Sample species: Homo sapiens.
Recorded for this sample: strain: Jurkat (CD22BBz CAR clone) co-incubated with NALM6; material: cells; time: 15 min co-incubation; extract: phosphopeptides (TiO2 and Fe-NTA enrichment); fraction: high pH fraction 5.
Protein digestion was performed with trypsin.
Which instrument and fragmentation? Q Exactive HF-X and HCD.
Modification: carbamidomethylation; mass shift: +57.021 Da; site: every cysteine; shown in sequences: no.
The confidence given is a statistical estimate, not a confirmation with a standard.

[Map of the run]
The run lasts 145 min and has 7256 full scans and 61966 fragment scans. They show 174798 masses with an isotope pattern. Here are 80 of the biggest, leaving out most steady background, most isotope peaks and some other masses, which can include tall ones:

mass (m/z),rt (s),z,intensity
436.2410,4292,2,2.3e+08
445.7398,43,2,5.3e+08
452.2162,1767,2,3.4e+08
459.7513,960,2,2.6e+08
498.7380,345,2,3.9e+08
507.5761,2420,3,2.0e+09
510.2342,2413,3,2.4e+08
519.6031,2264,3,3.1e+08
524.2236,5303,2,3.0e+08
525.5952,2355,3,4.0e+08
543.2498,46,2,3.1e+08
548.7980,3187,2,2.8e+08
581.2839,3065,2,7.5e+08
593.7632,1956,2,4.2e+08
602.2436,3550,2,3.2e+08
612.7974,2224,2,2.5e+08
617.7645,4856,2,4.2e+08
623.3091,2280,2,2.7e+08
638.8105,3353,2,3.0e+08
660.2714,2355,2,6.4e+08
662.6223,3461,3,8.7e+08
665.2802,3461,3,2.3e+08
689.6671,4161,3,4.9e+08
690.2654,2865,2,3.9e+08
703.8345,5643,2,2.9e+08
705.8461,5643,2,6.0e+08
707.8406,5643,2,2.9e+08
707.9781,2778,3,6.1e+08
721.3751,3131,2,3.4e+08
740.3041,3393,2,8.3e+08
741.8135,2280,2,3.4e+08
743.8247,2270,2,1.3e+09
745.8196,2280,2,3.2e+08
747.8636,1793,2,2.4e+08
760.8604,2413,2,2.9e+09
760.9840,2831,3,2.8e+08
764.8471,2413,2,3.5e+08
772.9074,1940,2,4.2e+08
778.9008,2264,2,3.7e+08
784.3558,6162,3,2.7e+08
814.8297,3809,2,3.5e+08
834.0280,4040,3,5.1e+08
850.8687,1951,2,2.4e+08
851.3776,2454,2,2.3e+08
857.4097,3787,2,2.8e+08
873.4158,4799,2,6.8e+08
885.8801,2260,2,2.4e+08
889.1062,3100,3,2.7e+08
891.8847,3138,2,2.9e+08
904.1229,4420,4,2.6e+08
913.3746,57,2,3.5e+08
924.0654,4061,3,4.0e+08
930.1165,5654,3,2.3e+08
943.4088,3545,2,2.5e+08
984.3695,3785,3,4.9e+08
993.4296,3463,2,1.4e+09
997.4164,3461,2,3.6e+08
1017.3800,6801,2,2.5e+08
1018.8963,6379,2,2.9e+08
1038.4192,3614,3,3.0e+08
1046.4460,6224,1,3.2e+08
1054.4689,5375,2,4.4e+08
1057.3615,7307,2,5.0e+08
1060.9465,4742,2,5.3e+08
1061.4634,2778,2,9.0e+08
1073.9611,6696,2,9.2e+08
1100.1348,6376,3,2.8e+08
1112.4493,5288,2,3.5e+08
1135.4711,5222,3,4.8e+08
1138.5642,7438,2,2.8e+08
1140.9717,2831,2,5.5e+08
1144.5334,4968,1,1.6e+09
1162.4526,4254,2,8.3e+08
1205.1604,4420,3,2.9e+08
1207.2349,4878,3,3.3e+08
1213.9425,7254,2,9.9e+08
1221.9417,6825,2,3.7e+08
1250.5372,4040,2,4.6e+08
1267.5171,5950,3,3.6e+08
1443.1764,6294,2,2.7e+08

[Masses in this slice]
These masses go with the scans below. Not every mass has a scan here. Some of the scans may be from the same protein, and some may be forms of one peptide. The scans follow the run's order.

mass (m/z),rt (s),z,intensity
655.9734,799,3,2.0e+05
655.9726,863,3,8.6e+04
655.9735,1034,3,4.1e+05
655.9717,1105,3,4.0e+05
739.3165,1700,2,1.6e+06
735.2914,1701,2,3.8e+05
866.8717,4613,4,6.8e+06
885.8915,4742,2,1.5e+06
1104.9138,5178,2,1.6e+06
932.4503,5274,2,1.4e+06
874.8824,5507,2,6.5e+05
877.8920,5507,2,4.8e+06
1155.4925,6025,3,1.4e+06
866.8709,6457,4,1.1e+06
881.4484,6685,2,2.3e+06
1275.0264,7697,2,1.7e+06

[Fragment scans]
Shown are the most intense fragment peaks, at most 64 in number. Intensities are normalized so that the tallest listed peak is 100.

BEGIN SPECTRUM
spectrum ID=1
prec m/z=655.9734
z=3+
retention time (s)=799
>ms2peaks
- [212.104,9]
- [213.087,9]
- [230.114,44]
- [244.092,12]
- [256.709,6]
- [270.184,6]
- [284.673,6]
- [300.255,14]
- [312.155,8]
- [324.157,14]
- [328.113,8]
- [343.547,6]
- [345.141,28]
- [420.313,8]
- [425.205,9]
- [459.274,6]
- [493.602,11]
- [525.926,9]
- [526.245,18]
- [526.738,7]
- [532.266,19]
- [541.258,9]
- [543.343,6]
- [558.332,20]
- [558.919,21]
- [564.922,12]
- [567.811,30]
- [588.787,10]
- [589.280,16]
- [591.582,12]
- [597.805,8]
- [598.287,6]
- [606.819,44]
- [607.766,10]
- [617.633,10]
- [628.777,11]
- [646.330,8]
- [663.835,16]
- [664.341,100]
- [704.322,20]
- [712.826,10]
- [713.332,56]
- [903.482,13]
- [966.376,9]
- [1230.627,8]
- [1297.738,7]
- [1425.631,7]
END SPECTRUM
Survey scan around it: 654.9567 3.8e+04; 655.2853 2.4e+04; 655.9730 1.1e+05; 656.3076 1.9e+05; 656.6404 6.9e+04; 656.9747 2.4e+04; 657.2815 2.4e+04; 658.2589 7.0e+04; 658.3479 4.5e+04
First choice: TQDPVPPETPS(+79.97)DSDHK(+4.03)K(+4.03) [very weak, 35%]; else TQDPVPPETPSDS(+79.97)DHK(+4.03)K(+4.03) [very weak, 30%]; else TQDPVPPET(+79.97)PSDSDHK(+4.03)K(+4.03) [very weak, 10%]
From: Mediator of RNA polymerase II transcription subunit 19 (MED19, A0JLT2), if the peptide is right
Matched peaks (top candidate):
m/z 664.341: y12-H3PO4 2+
m/z 713.332: y12 2+
m/z 230.114: b2
m/z 345.141: b3
m/z 704.322: y12-H2O 2+
m/z 324.157: internal PPE
m/z 903.482: y8-H3PO4
m/z 244.092: internal QD
m/z 607.766: y10-NH3 2+
m/z 212.104: b2-H2O
m/z 425.205: internal PPET
m/z 541.258: b5
m/z 213.087: b2-NH3
m/z 420.313: y3
m/z 328.113: b3-NH3
m/z 312.155: internal DPV
m/z 1230.627: y11-H3PO4
m/z 1425.631: y12
m/z 270.184: internal HK(+4.03)

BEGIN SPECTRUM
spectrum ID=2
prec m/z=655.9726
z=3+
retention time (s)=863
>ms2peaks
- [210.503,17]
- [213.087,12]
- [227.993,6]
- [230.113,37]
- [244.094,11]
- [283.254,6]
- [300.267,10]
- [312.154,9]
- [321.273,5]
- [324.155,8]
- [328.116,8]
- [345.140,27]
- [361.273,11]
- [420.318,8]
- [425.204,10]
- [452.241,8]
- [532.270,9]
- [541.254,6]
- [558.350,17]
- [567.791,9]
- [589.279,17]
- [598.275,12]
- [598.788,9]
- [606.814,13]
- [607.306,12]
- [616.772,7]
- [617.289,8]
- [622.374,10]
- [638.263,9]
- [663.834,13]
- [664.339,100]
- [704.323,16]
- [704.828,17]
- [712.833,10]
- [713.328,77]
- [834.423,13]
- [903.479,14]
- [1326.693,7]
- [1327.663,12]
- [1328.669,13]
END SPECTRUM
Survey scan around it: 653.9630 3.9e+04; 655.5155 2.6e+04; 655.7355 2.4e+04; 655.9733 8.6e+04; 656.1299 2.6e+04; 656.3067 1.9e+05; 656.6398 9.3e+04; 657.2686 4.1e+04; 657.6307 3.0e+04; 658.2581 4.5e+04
First choice: TQDPVPPETPS(+79.97)DSDHK(+4.03)K(+4.03) [strong, 85%]
From: Mediator of RNA polymerase II transcription subunit 19 (MED19, A0JLT2)
Matched peaks:
m/z 664.339: y12-H3PO4 2+
m/z 713.328: y12 2+
m/z 230.113: b2
m/z 345.140: b3
m/z 704.828: y12-H2O 2+ M+1
m/z 704.323: y12-H2O 2+
m/z 903.479: y8-H3PO4
m/z 1328.669: y12-H3PO4 M+1
m/z 1327.663: y12-H3PO4
m/z 213.087: b2-NH3
m/z 244.094: internal QD
m/z 622.374: y5
m/z 425.204: internal PPET
m/z 312.154: internal DPV
m/z 452.241: y8-H3PO4 2+
m/z 420.318: y3
m/z 324.155: internal PPE
m/z 328.116: b3-NH3
m/z 283.254: y2

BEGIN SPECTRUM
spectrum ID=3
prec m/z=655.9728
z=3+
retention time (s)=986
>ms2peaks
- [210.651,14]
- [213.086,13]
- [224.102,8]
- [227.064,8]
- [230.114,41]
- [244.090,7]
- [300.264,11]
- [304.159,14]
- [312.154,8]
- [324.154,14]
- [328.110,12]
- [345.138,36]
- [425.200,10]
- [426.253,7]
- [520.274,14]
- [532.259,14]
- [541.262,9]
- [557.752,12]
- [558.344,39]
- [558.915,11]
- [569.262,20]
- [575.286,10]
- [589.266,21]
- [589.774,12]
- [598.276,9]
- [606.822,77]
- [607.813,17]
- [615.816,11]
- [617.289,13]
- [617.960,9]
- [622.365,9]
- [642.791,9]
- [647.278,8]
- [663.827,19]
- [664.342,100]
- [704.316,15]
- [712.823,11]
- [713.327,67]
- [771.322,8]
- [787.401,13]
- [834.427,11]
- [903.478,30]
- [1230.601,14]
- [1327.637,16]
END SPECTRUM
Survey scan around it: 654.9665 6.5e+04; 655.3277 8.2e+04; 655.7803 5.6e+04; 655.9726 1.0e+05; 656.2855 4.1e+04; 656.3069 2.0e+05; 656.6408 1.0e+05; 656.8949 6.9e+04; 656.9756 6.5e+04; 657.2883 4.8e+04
Same precursor as scan 2, but 2 min later. Shared peaks include scan 2's b2, b3, y5 and y12 2+.
First choice: TQDPVPPETPS(+79.97)DSDHK(+4.03)K(+4.03) [weak, 50%]; else TQDPVPPET(+79.97)PSDSDHK(+4.03)K(+4.03) [very weak, 20%]; else TQDPVPPETPSDS(+79.97)DHK(+4.03)K(+4.03) [very weak, 15%]
From: Mediator of RNA polymerase II transcription subunit 19 (MED19, A0JLT2)
Matched peaks (top candidate):
m/z 664.342: y12-H3PO4 2+
m/z 713.327: y12 2+
m/z 230.114: b2
m/z 345.138: b3
m/z 903.478: y8-H3PO4
m/z 704.316: y12-H2O 2+
m/z 520.274: internal PVPPE
m/z 324.154: internal PPE
m/z 1230.601: y11-H3PO4
m/z 213.086: b2-NH3
m/z 328.110: b3-NH3
m/z 615.816: y11-H3PO4 2+
m/z 425.200: internal PPET
m/z 541.262: b5
m/z 622.365: y5
m/z 312.154: internal DPV

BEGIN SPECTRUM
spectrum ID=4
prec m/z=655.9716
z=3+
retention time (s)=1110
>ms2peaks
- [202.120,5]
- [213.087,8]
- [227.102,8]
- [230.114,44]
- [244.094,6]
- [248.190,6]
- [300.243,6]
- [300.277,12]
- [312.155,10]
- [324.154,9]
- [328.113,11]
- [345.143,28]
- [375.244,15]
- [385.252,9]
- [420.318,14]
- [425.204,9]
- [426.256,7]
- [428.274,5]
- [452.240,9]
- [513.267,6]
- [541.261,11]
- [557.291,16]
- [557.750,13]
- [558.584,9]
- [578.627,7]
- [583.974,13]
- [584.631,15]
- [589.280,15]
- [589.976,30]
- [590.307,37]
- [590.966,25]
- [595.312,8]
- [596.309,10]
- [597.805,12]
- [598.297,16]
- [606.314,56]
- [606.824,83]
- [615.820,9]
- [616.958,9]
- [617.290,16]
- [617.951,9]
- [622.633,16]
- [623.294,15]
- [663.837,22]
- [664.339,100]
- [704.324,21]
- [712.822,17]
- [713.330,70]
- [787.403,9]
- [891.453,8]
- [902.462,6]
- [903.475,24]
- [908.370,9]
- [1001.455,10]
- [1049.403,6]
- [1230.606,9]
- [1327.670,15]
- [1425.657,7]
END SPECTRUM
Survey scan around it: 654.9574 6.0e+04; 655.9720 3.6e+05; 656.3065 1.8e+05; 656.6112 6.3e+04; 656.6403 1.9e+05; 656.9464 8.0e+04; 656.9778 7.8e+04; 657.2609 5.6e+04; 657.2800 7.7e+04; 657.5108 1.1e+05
Same precursor as scan 2, but 4 min later. A modification may sit on another residue here, which would move the fragments between the two sites. The peaks in common include scan 2's b2, b3, y3 and y12 2+.
First choice: TQDPVPPETPSDS(+79.97)DHK(+4.03)K(+4.03) [weak, 50%]; else TQDPVPPETPS(+79.97)DSDHK(+4.03)K(+4.03) [very weak, 35%]
From: Mediator of RNA polymerase II transcription subunit 19 (MED19, A0JLT2)
Matched peaks (top candidate):
m/z 664.339: y12-H3PO4 2+
m/z 713.330: y12 2+
m/z 230.114: b2
m/z 345.143: b3
m/z 903.475: y8-H3PO4
m/z 704.324: y12-H2O 2+
m/z 1327.670: y12-H3PO4
m/z 420.318: y3
m/z 541.261: b5
m/z 328.113: b3-NH3
m/z 1001.455: y8
m/z 312.155: internal DPV
m/z 324.154: internal PPE
m/z 425.204: internal PPET
m/z 615.820: y11-H3PO4 2+
m/z 452.240: y8-H3PO4 2+
m/z 213.087: b2-NH3
m/z 1425.657: y12
m/z 513.267: a5
m/z 202.120: a2

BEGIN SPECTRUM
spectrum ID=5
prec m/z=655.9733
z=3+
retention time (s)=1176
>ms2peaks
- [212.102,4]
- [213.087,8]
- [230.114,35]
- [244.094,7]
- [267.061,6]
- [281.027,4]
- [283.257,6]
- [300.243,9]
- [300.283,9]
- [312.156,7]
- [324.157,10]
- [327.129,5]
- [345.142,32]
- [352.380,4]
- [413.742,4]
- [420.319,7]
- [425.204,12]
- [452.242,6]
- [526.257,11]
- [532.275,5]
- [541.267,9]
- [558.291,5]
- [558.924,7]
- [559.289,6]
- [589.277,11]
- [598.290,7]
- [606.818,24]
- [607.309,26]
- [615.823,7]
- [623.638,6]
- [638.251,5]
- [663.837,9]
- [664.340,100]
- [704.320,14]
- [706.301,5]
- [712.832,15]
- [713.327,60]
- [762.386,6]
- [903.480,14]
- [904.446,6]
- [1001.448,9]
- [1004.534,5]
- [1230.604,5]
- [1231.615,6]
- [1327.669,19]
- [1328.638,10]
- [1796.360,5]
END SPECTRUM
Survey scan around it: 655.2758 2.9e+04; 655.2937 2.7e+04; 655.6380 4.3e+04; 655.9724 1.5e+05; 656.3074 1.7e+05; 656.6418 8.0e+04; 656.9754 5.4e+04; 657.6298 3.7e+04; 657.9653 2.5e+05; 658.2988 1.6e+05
First choice: TQDPVPPETPSDS(+79.97)DHK(+4.03)K(+4.03) [weak, 50%]; else TQDPVPPETPS(+79.97)DSDHK(+4.03)K(+4.03) [weak, 50%]
From: Mediator of RNA polymerase II transcription subunit 19 (MED19, A0JLT2)
Matched peaks (top candidate):
m/z 664.340: y12-H3PO4 2+
m/z 713.327: y12 2+
m/z 230.114: b2
m/z 345.142: b3
m/z 1327.669: y12-H3PO4
m/z 903.480: y8-H3PO4
m/z 704.320: y12-H2O 2+
m/z 425.204: internal PPET
m/z 324.157: internal PPE
m/z 1001.448: y8
m/z 541.267: b5
m/z 213.087: b2-NH3
m/z 312.156: internal DPV
m/z 244.094: internal QD
m/z 615.823: y11-H3PO4 2+
m/z 420.319: y3
m/z 452.242: y8-H3PO4 2+
m/z 762.386: y14-H3PO4 2+
m/z 283.257: y2
m/z 1231.615: y11-H3PO4 M+1
m/z 1004.534: y9-H3PO4
m/z 327.129: b3-H2O
m/z 1230.604: y11-H3PO4
m/z 212.102: b2-H2O

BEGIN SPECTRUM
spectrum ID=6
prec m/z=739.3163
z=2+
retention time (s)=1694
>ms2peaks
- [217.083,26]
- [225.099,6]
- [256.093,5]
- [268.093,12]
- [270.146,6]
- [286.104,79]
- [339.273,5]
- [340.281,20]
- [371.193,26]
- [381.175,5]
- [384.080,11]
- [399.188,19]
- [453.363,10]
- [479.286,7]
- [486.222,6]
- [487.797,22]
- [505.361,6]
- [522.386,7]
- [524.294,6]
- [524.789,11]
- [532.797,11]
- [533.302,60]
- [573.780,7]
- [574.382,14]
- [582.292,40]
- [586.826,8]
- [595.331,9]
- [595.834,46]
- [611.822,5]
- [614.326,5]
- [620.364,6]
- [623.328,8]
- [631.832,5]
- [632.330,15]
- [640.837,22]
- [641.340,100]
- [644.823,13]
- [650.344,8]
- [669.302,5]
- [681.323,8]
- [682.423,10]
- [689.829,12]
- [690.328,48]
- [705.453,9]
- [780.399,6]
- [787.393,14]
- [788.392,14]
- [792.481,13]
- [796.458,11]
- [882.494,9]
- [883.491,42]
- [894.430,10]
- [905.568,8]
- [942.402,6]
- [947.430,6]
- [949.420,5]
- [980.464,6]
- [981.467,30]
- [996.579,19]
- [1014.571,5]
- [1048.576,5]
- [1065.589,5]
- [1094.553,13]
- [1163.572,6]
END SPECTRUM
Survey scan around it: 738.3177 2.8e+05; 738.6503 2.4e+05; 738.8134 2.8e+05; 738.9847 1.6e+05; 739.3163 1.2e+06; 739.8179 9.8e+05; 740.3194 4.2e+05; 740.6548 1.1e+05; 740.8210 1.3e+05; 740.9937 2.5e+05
First choice: SES(+79.97)LSNCS(+79.97)IGK(+4.03)K(+4.03) [very strong, 99%]
From: Ankyrin repeat and SAM domain-containing protein 1A (ANKS1A, Q92625)
Matched peaks:
m/z 286.104: b3-H3PO4
m/z 690.328: prec-H3PO4 2+
m/z 883.491: y8-H3PO4
m/z 582.292: y10-H3PO4 2+
m/z 981.467: y8
m/z 217.083: b2
m/z 340.281: y3
m/z 399.188: b4-H3PO4
m/z 996.579: y9-H3PO4
m/z 1094.553: y9
m/z 384.080: b3
m/z 796.458: y7-H3PO4
m/z 894.430: y7
m/z 682.423: y6-H3PO4
m/z 453.363: y4
m/z 522.386: y5-H3PO4
m/z 620.364: y5
m/z 1163.572: y10-H3PO4
m/z 780.399: y6
m/z 486.222: b5-H3PO4

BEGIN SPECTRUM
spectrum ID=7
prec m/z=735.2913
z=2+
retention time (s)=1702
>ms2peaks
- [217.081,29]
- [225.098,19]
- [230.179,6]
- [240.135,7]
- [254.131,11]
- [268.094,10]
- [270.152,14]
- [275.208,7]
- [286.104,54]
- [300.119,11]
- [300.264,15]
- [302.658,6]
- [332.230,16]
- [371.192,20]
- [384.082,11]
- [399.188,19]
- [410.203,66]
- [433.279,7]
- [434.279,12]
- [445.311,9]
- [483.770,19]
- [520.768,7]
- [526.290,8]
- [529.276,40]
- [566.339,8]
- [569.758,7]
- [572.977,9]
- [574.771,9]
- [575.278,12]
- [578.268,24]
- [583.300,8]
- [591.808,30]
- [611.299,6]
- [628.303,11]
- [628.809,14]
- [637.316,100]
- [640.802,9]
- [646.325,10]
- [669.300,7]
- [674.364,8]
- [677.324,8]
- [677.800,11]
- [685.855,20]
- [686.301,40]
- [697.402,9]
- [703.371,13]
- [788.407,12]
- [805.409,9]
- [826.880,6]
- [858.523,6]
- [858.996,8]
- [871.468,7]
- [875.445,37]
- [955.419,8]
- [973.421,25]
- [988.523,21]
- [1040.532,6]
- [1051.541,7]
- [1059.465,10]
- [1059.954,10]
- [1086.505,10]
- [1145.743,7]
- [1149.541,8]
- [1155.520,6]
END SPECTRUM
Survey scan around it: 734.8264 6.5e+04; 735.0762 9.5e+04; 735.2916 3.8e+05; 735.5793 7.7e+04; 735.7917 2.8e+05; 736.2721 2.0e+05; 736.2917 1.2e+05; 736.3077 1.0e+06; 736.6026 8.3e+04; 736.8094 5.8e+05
Against scan 6, this peptide measures about 8.05 Da lighter. Recurring here: scan 6's b2 and b3. Moved by the same mass: scan 6's y3 to 332.230, y4 to 445.311, y8 to 973.421, y9 to 1086.505.
First choice: SES(+79.97)LSNCS(+79.97)IGKK [very strong, 98%]
From: Ankyrin repeat and SAM domain-containing protein 1A (ANKS1A, Q92625)
Matched peaks:
m/z 286.104: b3-H3PO4
m/z 686.301: prec-H3PO4 2+
m/z 875.445: y8-H3PO4
m/z 217.081: b2
m/z 973.421: y8
m/z 578.268: y10-H3PO4 2+
m/z 988.523: y9-H3PO4
m/z 399.188: b4-H3PO4
m/z 332.230: y3
m/z 788.407: y7-H3PO4
m/z 384.082: b3
m/z 1086.505: y9
m/z 445.311: y4
m/z 955.419: y8-H2O
m/z 674.364: y6-H3PO4
m/z 275.208: y2
m/z 1155.520: y10-H3PO4

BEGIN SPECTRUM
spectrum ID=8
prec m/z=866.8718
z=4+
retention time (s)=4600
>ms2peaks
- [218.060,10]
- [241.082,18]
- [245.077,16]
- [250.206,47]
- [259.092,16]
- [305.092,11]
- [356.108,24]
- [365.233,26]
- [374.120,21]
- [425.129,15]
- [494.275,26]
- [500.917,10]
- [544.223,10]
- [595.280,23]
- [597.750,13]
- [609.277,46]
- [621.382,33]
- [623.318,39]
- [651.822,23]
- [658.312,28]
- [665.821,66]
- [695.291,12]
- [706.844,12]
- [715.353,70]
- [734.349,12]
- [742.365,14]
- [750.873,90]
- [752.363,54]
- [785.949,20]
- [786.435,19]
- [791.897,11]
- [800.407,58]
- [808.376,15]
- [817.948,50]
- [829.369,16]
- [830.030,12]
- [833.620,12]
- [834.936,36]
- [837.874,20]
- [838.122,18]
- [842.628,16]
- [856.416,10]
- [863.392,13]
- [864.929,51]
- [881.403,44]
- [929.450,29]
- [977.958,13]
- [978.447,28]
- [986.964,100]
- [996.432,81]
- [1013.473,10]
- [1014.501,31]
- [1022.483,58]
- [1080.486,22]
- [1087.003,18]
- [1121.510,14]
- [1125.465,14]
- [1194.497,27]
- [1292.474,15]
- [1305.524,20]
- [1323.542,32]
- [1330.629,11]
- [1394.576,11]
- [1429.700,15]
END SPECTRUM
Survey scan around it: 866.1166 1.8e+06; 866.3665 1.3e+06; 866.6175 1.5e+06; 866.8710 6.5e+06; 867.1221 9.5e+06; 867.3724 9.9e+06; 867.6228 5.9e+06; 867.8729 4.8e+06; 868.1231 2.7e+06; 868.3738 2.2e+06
First choice: CGSGPVHISGQHLVAVEEDAES(+79.97)EDEEEEDVK(+4.03) [very strong, 99%]
From: Nucleophosmin (NPM1, P06748)
Matched peaks:
m/z 986.964: b19 2+
m/z 750.873: b15 2+
m/z 996.432: y8
m/z 715.353: b14 2+
m/z 665.821: b13 2+
m/z 800.407: b16 2+
m/z 1022.483: b20 2+
m/z 752.363: y6
m/z 864.929: b17 2+
m/z 250.206: y2
m/z 609.277: b12 2+
m/z 881.403: y7
m/z 623.318: y5
m/z 1323.542: y11-H3PO4
m/z 929.450: b18 2+
m/z 658.312: b19 3+
m/z 978.447: b19-NH3 2+
m/z 1194.497: y10-H3PO4
m/z 494.275: y4
m/z 365.233: y3
m/z 356.108: internal EED-H2O
m/z 1080.486: b11
m/z 374.120: internal EED
m/z 241.082: internal EE-H2O
m/z 1087.003: b21 2+
m/z 259.092: internal EE
m/z 245.077: internal ED
m/z 1292.474: y10
m/z 1429.700: b14
m/z 808.376: b8
m/z 742.365: b15-NH3 2+
m/z 1125.465: y9
m/z 1121.510: b22-H3PO4 2+
m/z 863.392: y7-H2O
m/z 597.750: y10-H3PO4 2+
m/z 977.958: b19-H2O 2+
m/z 695.291: b7
m/z 706.844: b14-NH3 2+
m/z 734.349: y6-H2O
m/z 305.092: b3
m/z 1394.576: y12-H3PO4
m/z 1330.629: b13
m/z 791.897: b16-NH3 2+
m/z 500.917: b15 3+
m/z 1013.473: b20-H2O 2+
m/z 856.416: b17-NH3 2+
m/z 218.060: b2

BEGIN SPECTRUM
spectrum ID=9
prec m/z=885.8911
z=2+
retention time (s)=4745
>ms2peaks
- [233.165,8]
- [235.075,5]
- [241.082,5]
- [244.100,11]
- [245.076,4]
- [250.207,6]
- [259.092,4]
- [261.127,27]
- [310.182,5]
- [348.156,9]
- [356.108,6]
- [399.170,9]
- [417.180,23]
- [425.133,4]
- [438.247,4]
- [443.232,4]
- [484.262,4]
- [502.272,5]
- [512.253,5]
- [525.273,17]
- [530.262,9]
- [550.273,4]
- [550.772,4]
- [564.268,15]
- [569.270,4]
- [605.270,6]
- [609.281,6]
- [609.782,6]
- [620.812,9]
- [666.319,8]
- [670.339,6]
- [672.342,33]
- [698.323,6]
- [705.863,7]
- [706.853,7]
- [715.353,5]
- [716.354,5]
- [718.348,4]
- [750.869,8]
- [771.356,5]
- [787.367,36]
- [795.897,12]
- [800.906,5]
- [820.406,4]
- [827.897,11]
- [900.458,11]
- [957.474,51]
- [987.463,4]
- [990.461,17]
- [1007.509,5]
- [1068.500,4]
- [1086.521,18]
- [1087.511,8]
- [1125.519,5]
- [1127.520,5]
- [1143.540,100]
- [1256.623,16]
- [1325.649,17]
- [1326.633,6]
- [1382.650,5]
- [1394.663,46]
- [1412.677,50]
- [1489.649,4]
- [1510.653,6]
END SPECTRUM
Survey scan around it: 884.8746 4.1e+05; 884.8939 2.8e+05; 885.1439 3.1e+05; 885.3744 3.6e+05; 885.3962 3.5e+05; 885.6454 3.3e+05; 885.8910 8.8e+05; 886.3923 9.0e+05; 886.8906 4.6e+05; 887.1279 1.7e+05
First choice: IM(+15.99)SS(+79.97)IGEGIDFSQER(+6.02) [very strong, 98%]
From: Ankyrin repeat and SAM domain-containing protein 1A (ANKS1A, Q92625)
Matched peaks:
m/z 1143.540: y10
m/z 957.474: y8
m/z 1412.677: y13-H3PO4
m/z 787.367: y6
m/z 672.342: y5
m/z 261.127: b2
m/z 417.180: b4-H3PO4
m/z 1086.521: y9
m/z 1325.649: y12-H3PO4
m/z 525.273: y4
m/z 1256.623: y11
m/z 900.458: y7
m/z 530.262: b5-H3PO4
m/z 348.156: b3
m/z 1510.653: y13
m/z 1125.519: y10-H2O
m/z 310.182: y2
m/z 235.075: internal M(+15.99)S
m/z 1068.500: y9-H2O

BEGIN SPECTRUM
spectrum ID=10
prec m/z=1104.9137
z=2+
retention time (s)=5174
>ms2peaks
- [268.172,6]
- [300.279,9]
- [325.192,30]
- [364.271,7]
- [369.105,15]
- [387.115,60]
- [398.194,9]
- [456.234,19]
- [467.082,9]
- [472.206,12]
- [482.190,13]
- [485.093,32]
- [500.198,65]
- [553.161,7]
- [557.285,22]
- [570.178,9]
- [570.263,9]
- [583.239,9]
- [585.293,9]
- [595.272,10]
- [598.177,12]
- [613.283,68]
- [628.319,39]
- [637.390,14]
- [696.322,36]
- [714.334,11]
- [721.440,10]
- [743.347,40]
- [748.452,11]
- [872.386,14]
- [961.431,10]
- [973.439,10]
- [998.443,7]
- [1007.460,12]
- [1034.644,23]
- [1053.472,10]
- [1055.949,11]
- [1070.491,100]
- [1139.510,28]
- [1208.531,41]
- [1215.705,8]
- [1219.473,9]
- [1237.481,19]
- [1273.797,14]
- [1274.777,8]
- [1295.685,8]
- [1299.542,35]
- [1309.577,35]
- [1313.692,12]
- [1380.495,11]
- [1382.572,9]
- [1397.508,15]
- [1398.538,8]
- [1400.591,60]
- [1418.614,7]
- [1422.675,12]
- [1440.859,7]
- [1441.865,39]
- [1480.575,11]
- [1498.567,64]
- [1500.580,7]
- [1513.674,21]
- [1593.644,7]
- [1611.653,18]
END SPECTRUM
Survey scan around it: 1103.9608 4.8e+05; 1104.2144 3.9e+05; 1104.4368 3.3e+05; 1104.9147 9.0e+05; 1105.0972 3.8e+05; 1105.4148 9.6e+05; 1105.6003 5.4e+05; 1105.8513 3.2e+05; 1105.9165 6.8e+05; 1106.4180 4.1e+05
First choice: S(+79.97)DSDLLTCS(+79.97)PTEDATMGSR(+6.02) [weak, 55%]; else SDS(+79.97)DLLTCS(+79.97)PTEDATMGSR(+6.02) [weak, 40%]
From: Ankyrin repeat and SAM domain-containing protein 1A (ANKS1A, Q92625)
Matched peaks (top candidate):
m/z 1070.491: y10
m/z 613.283: b6-H3PO4
m/z 500.198: b5-H3PO4
m/z 1498.567: y13
m/z 1400.591: y13-H3PO4
m/z 387.115: b4-H3PO4
m/z 743.347: y7
m/z 628.319: y6
m/z 1299.542: y12-H3PO4
m/z 485.093: b4
m/z 325.192: y3
m/z 1139.510: y11-H3PO4
m/z 557.285: y5
m/z 1513.674: y14-H3PO4
m/z 456.234: y4
m/z 1237.481: y11
m/z 1611.653: y14
m/z 1397.508: y12
m/z 872.386: y8
m/z 598.177: b5
m/z 1380.495: y12-NH3
m/z 714.334: b7-H3PO4
m/z 973.439: y9
m/z 1053.472: y10-NH3
m/z 1219.473: y11-H2O
m/z 570.263: y11-H3PO4 2+
m/z 467.082: b4-H2O
m/z 570.178: a5
m/z 1593.644: y14-H2O
m/z 268.172: y2

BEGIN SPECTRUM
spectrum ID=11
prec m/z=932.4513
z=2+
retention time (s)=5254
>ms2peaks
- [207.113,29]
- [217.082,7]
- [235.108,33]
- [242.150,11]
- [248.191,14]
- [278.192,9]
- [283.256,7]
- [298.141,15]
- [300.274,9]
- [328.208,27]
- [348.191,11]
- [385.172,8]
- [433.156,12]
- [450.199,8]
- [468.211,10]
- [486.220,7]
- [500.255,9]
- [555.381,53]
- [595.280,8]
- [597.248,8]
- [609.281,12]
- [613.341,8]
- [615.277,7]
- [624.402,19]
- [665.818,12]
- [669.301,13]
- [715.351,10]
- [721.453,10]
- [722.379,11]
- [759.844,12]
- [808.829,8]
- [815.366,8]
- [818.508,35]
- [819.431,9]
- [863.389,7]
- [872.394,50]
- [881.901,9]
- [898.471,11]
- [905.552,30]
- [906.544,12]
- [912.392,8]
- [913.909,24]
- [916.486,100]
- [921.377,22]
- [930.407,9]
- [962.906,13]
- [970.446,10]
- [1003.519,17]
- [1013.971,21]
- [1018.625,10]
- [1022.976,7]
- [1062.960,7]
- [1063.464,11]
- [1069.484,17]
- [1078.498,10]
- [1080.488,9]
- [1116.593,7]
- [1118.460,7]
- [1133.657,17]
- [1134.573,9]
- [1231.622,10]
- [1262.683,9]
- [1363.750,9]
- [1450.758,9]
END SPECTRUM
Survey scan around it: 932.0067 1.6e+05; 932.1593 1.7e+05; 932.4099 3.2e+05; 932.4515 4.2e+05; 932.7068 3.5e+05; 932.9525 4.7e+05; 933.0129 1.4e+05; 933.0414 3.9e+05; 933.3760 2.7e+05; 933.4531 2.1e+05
First choice: ESVSTEDLSPPS(+79.97)PPLPK(+4.03) [very strong, 99%]
From: RE1-silencing transcription factor (REST, Q13127)
Matched peaks:
m/z 916.486: y8
m/z 555.381: y5
m/z 818.508: y8-H3PO4
m/z 624.402: y6-H3PO4
m/z 1003.519: y9
m/z 1133.657: y11-H3PO4
m/z 298.141: b3-H2O
m/z 248.191: y2
m/z 669.301: internal PPS(+79.97)PPL
m/z 433.156: internal STED
m/z 898.471: y8-H2O
m/z 722.379: y6
m/z 1018.625: y10-H3PO4
m/z 1231.622: y11
m/z 721.453: y7-H3PO4
m/z 930.407: b9-H2O
m/z 819.431: y7
m/z 1363.750: y13-H3PO4
m/z 1262.683: y12-H3PO4
m/z 385.172: b4-H2O
m/z 217.082: b2
m/z 486.220: b5-H2O
m/z 1116.593: y10

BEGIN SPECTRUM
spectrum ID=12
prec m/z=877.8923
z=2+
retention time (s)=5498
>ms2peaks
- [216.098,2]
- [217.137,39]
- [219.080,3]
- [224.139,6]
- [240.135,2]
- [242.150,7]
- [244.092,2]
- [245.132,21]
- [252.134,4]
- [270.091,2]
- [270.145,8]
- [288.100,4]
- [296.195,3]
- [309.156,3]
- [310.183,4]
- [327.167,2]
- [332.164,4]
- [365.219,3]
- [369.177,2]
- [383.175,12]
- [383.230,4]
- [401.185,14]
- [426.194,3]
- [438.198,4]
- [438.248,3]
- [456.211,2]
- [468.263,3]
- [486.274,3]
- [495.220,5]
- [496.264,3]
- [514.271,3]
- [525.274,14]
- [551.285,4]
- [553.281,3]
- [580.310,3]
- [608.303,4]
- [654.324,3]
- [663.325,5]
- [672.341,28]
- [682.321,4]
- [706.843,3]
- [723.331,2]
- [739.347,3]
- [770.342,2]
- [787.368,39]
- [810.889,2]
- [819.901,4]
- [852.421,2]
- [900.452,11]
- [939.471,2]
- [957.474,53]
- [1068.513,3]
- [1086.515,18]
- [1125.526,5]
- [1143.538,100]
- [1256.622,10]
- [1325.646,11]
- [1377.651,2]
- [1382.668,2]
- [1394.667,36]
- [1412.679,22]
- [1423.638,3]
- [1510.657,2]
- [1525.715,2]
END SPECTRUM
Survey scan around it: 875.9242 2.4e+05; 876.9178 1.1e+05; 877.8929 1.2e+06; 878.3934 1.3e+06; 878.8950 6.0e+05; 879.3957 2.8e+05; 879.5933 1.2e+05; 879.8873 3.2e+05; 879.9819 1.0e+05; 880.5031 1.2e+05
Against scan 9, this peptide measures about 16.00 Da lighter. Recurring here: scan 9's y5, y6, y7, y8, y9, y10, y11 and y13. Shifted by that mass: scan 9's b2 to 245.132, b3 to 332.164.
First choice: IMSS(+79.97)IGEGIDFSQER(+6.02) [very strong, 99%]
From: Ankyrin repeat and SAM domain-containing protein 1A (ANKS1A, Q92625)
Matched peaks:
m/z 1143.538: y10
m/z 957.474: y8
m/z 217.137: a2
m/z 787.368: y6
m/z 672.341: y5
m/z 1412.679: y13-H3PO4
m/z 245.132: b2
m/z 1086.515: y9
m/z 525.274: y4
m/z 401.185: b4-H3PO4
m/z 900.452: y7
m/z 1325.646: y12-H3PO4
m/z 1256.622: y11
m/z 1125.526: y10-H2O
m/z 663.325: y12-H3PO4 2+
m/z 332.164: b3
m/z 310.183: y2
m/z 514.271: b5-H3PO4
m/z 1068.513: y9-H2O
m/z 706.843: y13-H3PO4 2+
m/z 219.080: internal MS
m/z 1510.657: y13
m/z 244.092: internal GEG
m/z 770.342: y6-NH3
m/z 216.098: internal SQ
m/z 939.471: y8-H2O

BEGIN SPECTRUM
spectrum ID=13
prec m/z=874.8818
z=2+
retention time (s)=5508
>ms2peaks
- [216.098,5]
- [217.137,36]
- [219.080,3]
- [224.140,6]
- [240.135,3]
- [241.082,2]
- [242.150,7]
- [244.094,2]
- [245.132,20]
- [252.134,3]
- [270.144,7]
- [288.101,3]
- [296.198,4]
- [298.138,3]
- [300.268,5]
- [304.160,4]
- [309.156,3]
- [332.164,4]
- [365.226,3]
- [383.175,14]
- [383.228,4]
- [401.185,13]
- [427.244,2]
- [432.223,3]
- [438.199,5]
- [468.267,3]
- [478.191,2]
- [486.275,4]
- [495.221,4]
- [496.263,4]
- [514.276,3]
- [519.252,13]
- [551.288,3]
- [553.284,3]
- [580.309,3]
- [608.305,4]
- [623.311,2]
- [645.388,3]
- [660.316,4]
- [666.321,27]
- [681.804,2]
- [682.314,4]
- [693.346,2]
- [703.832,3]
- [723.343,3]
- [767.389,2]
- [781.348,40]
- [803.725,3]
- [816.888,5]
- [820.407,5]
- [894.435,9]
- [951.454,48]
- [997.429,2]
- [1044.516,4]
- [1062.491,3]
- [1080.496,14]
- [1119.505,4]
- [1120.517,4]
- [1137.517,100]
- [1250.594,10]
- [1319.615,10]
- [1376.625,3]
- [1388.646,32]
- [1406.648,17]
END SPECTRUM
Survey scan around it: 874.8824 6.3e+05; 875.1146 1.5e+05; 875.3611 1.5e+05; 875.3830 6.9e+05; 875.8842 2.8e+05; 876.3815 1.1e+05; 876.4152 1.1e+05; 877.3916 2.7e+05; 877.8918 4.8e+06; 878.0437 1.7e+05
Compared with scan 12, this peptide measures about 6.02 Da lighter. Recurring here: scan 12's b2 and b3. Moved by the same mass: that scan's y2 to 304.160, y4 to 519.252, y5 to 666.321, y6 to 781.348, y7 to 894.435.
First choice: IMSS(+79.97)IGEGIDFSQER [very strong, 99%]
From: Ankyrin repeat and SAM domain-containing protein 1A (ANKS1A, Q92625)
Matched peaks:
m/z 1137.517: y10
m/z 951.454: y8
m/z 781.348: y6
m/z 217.137: a2
m/z 666.321: y5
m/z 245.132: b2
m/z 1406.648: y13-H3PO4
m/z 1080.496: y9
m/z 401.185: b4-H3PO4
m/z 519.252: y4
m/z 1250.594: y11
m/z 1319.615: y12-H3PO4
m/z 894.435: y7
m/z 216.098: internal SQ
m/z 660.316: y12-H3PO4 2+
m/z 332.164: b3
m/z 1120.517: y10-H2O M+1
m/z 304.160: y2
m/z 1119.505: y10-H2O
m/z 432.223: y3
m/z 1062.491: y9-H2O
m/z 219.080: internal MS
m/z 703.832: y13-H3PO4 2+
m/z 244.094: internal GEG
m/z 478.191: internal DFSQ

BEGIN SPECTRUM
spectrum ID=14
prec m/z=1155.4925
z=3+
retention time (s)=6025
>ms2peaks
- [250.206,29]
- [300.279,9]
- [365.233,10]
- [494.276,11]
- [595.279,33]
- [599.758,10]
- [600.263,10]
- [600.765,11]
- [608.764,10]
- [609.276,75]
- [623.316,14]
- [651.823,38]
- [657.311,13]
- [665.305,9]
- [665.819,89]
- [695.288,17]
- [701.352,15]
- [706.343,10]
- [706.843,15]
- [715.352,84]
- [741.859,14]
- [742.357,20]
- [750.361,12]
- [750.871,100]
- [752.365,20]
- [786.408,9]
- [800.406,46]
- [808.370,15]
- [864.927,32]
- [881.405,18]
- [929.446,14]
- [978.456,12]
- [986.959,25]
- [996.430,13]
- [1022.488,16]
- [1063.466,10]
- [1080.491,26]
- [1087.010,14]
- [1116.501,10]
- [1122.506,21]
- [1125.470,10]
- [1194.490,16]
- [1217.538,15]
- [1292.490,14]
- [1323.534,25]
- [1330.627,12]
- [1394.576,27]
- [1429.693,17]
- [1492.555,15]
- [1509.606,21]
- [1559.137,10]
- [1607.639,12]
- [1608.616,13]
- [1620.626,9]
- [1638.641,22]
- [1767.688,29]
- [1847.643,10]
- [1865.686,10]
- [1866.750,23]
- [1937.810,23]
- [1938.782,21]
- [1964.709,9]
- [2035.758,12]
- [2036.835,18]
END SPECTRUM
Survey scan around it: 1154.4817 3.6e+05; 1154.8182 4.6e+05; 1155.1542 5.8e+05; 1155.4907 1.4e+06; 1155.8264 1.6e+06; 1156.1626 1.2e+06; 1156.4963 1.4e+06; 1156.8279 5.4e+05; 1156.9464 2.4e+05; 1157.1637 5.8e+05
Same neutral mass as scan 8, in a different charge state, but 24 min later. The peaks in common include scan 8's y3, y4, y5, y6, y7, y8, y9 and y10.
First choice: CGSGPVHISGQHLVAVEEDAES(+79.97)EDEEEEDVK(+4.03) [very strong, 99%]
From: Nucleophosmin (NPM1, P06748)
Matched peaks:
m/z 750.871: b15 2+
m/z 665.819: b13 2+
m/z 715.352: b14 2+
m/z 609.276: b12 2+
m/z 800.406: b16 2+
m/z 864.927: b17 2+
m/z 1767.688: y15-H3PO4
m/z 250.206: y2
m/z 1394.576: y12-H3PO4
m/z 1080.491: b11
m/z 1323.534: y11-H3PO4
m/z 986.959: b19 2+
m/z 1937.810: y17-H3PO4
m/z 1866.750: y16-H3PO4
m/z 1638.641: y14-H3PO4
m/z 1509.606: y13-H3PO4
m/z 742.357: b15-NH3 2+
m/z 752.365: y6
m/z 881.405: y7
m/z 2036.835: y18-H3PO4
m/z 695.288: b7
m/z 1429.693: b14
m/z 1194.490: y10-H3PO4
m/z 1022.488: b20 2+
m/z 706.843: b14-NH3 2+
m/z 808.370: b8
m/z 1492.555: y12
m/z 1217.538: b12
m/z 929.446: b18 2+
m/z 741.859: b15-H2O 2+
m/z 1292.490: y10
m/z 1087.010: b21 2+
m/z 623.316: y5
m/z 996.430: y8
m/z 657.311: b13-NH3 2+
m/z 2035.758: y17
m/z 1330.627: b13
m/z 978.456: b19-NH3 2+
m/z 494.276: y4
m/z 600.765: b12-NH3 2+
m/z 1847.643: y15-H2O
m/z 1559.137: b29-H3PO4 2+
m/z 1125.470: y9
m/z 706.343: b14-H2O 2+
m/z 365.233: y3
m/z 600.263: b12-H2O 2+
m/z 1063.466: b11-NH3
m/z 1865.686: y15
m/z 1964.709: y16

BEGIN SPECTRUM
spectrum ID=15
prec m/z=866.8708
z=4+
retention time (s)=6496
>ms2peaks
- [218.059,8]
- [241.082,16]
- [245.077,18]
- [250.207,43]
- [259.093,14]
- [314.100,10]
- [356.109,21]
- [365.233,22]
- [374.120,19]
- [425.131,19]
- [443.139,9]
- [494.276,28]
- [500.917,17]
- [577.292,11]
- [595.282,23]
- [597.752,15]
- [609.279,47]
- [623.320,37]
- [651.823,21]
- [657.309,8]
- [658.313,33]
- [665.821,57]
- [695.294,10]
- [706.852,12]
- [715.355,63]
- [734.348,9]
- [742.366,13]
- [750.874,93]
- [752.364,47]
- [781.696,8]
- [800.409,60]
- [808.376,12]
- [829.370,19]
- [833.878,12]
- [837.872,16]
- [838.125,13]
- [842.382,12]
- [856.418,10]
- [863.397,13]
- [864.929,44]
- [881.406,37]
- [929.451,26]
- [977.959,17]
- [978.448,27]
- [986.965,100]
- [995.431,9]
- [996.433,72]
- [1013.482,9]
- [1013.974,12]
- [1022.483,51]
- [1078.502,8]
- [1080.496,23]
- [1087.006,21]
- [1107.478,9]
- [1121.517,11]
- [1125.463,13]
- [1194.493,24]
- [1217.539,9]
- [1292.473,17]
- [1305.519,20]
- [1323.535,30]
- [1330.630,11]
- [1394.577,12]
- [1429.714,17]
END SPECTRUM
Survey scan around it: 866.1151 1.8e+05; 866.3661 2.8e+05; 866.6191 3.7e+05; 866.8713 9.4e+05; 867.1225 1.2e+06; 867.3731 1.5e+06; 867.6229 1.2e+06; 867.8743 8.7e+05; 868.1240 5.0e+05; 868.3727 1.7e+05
The same neutral mass as scan 14, in a different charge state, but 8 min later. The peaks in common include that scan's y2, y3, y4, y5, y6, y7, y8 and y10.
First choice: CGSGPVHISGQHLVAVEEDAES(+79.97)EDEEEEDVK(+4.03) [very strong, 99%]
From: Nucleophosmin (NPM1, P06748)
Matched peaks:
m/z 986.965: b19 2+
m/z 750.874: b15 2+
m/z 996.433: y8
m/z 715.355: b14 2+
m/z 800.409: b16 2+
m/z 665.821: b13 2+
m/z 1022.483: b20 2+
m/z 609.279: b12 2+
m/z 752.364: y6
m/z 864.929: b17 2+
m/z 250.207: y2
m/z 623.320: y5
m/z 881.406: y7
m/z 658.313: b19 3+
m/z 1323.535: y11-H3PO4
m/z 494.276: y4
m/z 978.448: b19-NH3 2+
m/z 929.451: b18 2+
m/z 1194.493: y10-H3PO4
m/z 1080.496: b11
m/z 365.233: y3
m/z 1087.006: b21 2+
m/z 356.109: internal EED-H2O
m/z 374.120: internal EED
m/z 245.077: internal ED
m/z 500.917: b15 3+
m/z 1429.714: b14
m/z 1292.473: y10
m/z 977.959: b19-H2O 2+
m/z 241.082: internal EE-H2O
m/z 597.752: y10-H3PO4 2+
m/z 259.093: internal EE
m/z 742.366: b15-NH3 2+
m/z 863.397: y7-H2O
m/z 808.376: b8
m/z 1394.577: y12-H3PO4
m/z 842.382: prec-H3PO4 4+
m/z 1013.974: b20-NH3 2+
m/z 1121.517: b22-H3PO4 2+
m/z 1330.630: b13
m/z 856.418: b17-NH3 2+
m/z 695.294: b7
m/z 734.348: y6-H2O
m/z 1217.539: b12
m/z 1013.482: b20-H2O 2+
m/z 218.059: b2
m/z 657.309: b13-NH3 2+

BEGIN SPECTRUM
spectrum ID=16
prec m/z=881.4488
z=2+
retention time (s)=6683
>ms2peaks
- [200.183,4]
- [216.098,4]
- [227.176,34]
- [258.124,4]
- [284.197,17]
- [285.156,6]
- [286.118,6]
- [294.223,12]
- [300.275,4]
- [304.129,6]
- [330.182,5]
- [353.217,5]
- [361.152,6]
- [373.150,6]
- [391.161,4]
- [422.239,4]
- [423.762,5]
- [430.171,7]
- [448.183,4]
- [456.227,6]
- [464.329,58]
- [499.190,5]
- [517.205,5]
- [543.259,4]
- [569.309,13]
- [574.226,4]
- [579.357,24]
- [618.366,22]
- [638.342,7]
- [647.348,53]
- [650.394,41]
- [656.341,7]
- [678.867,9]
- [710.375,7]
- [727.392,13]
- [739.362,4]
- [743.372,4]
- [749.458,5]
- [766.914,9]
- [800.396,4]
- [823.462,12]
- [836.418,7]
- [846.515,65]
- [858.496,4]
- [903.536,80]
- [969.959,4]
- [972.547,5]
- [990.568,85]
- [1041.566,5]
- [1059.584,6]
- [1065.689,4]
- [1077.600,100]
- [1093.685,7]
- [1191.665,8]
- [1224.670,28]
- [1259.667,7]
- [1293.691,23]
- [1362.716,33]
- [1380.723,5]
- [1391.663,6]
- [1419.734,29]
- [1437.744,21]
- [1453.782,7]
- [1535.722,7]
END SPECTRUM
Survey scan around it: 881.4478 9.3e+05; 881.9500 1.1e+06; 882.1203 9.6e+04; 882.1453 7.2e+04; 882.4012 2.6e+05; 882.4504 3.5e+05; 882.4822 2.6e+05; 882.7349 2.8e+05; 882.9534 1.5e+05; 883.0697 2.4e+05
First choice: LLGSS(+79.97)FSSGPVADGIIR(+6.02) [very strong, 99%]
From: Protein sprouty homolog 2 (SPRY2, O43597)
Matched peaks:
m/z 1077.600: y11
m/z 990.568: y10
m/z 903.536: y9
m/z 846.515: y8
m/z 464.329: y4
m/z 647.348: y13-H3PO4 2+
m/z 650.394: y6
m/z 227.176: b2
m/z 1224.670: y12
m/z 579.357: y5
m/z 1293.691: y13-H3PO4
m/z 1437.744: y15-H3PO4
m/z 284.197: b3
m/z 294.223: y2
m/z 1535.722: y15
m/z 1391.663: y13
m/z 1059.584: y11-H2O
m/z 423.762: y8 2+
m/z 1380.723: y14-H3PO4
m/z 353.217: b4-H2O
m/z 749.458: y7

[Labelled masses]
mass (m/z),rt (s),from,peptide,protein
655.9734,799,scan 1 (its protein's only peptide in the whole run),TQDPVPPETPS(+79.97)DSDHK(+4.03)K(+4.03) (only a guess),"MED19, if the peptide is right (rests on one peptide)"
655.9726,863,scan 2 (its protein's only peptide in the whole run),TQDPVPPETPS(+79.97)DSDHK(+4.03)K(+4.03),MED19 (rests on one peptide)
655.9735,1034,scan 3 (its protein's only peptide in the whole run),TQDPVPPETPS(+79.97)DSDHK(+4.03)K(+4.03) (site uncertain),MED19 (rests on one peptide)
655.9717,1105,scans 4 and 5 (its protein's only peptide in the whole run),TQDPVPPETPSDS(+79.97)DHK(+4.03)K(+4.03) (site uncertain),MED19 (rests on one peptide)
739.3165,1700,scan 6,SES(+79.97)LSNCS(+79.97)IGK(+4.03)K(+4.03),ANKS1A
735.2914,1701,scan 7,SES(+79.97)LSNCS(+79.97)IGKK,ANKS1A
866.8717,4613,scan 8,CGSGPVHISGQHLVAVEEDAES(+79.97)EDEEEEDVK(+4.03),NPM1
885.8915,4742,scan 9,IM(+15.99)SS(+79.97)IGEGIDFSQER(+6.02),ANKS1A
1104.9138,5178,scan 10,S(+79.97)DSDLLTCS(+79.97)PTEDATMGSR(+6.02) (site uncertain),ANKS1A
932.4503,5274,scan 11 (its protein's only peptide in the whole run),ESVSTEDLSPPS(+79.97)PPLPK(+4.03),REST (rests on one peptide)
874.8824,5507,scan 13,IMSS(+79.97)IGEGIDFSQER,ANKS1A
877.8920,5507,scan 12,IMSS(+79.97)IGEGIDFSQER(+6.02),ANKS1A
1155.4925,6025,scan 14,CGSGPVHISGQHLVAVEEDAES(+79.97)EDEEEEDVK(+4.03),NPM1
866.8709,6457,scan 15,CGSGPVHISGQHLVAVEEDAES(+79.97)EDEEEEDVK(+4.03),NPM1
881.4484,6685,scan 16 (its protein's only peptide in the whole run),LLGSS(+79.97)FSSGPVADGIIR(+6.02),SPRY2 (rests on one peptide)
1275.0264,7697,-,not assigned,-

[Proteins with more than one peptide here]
- Scans 6, 7, 9, 10, 12 and 13: 3 peptides of Ankyrin repeat and SAM domain-containing protein 1A (ANKS1A, Q92625). These scans cover residues 626-656 and 674-688 of its 1134 residues.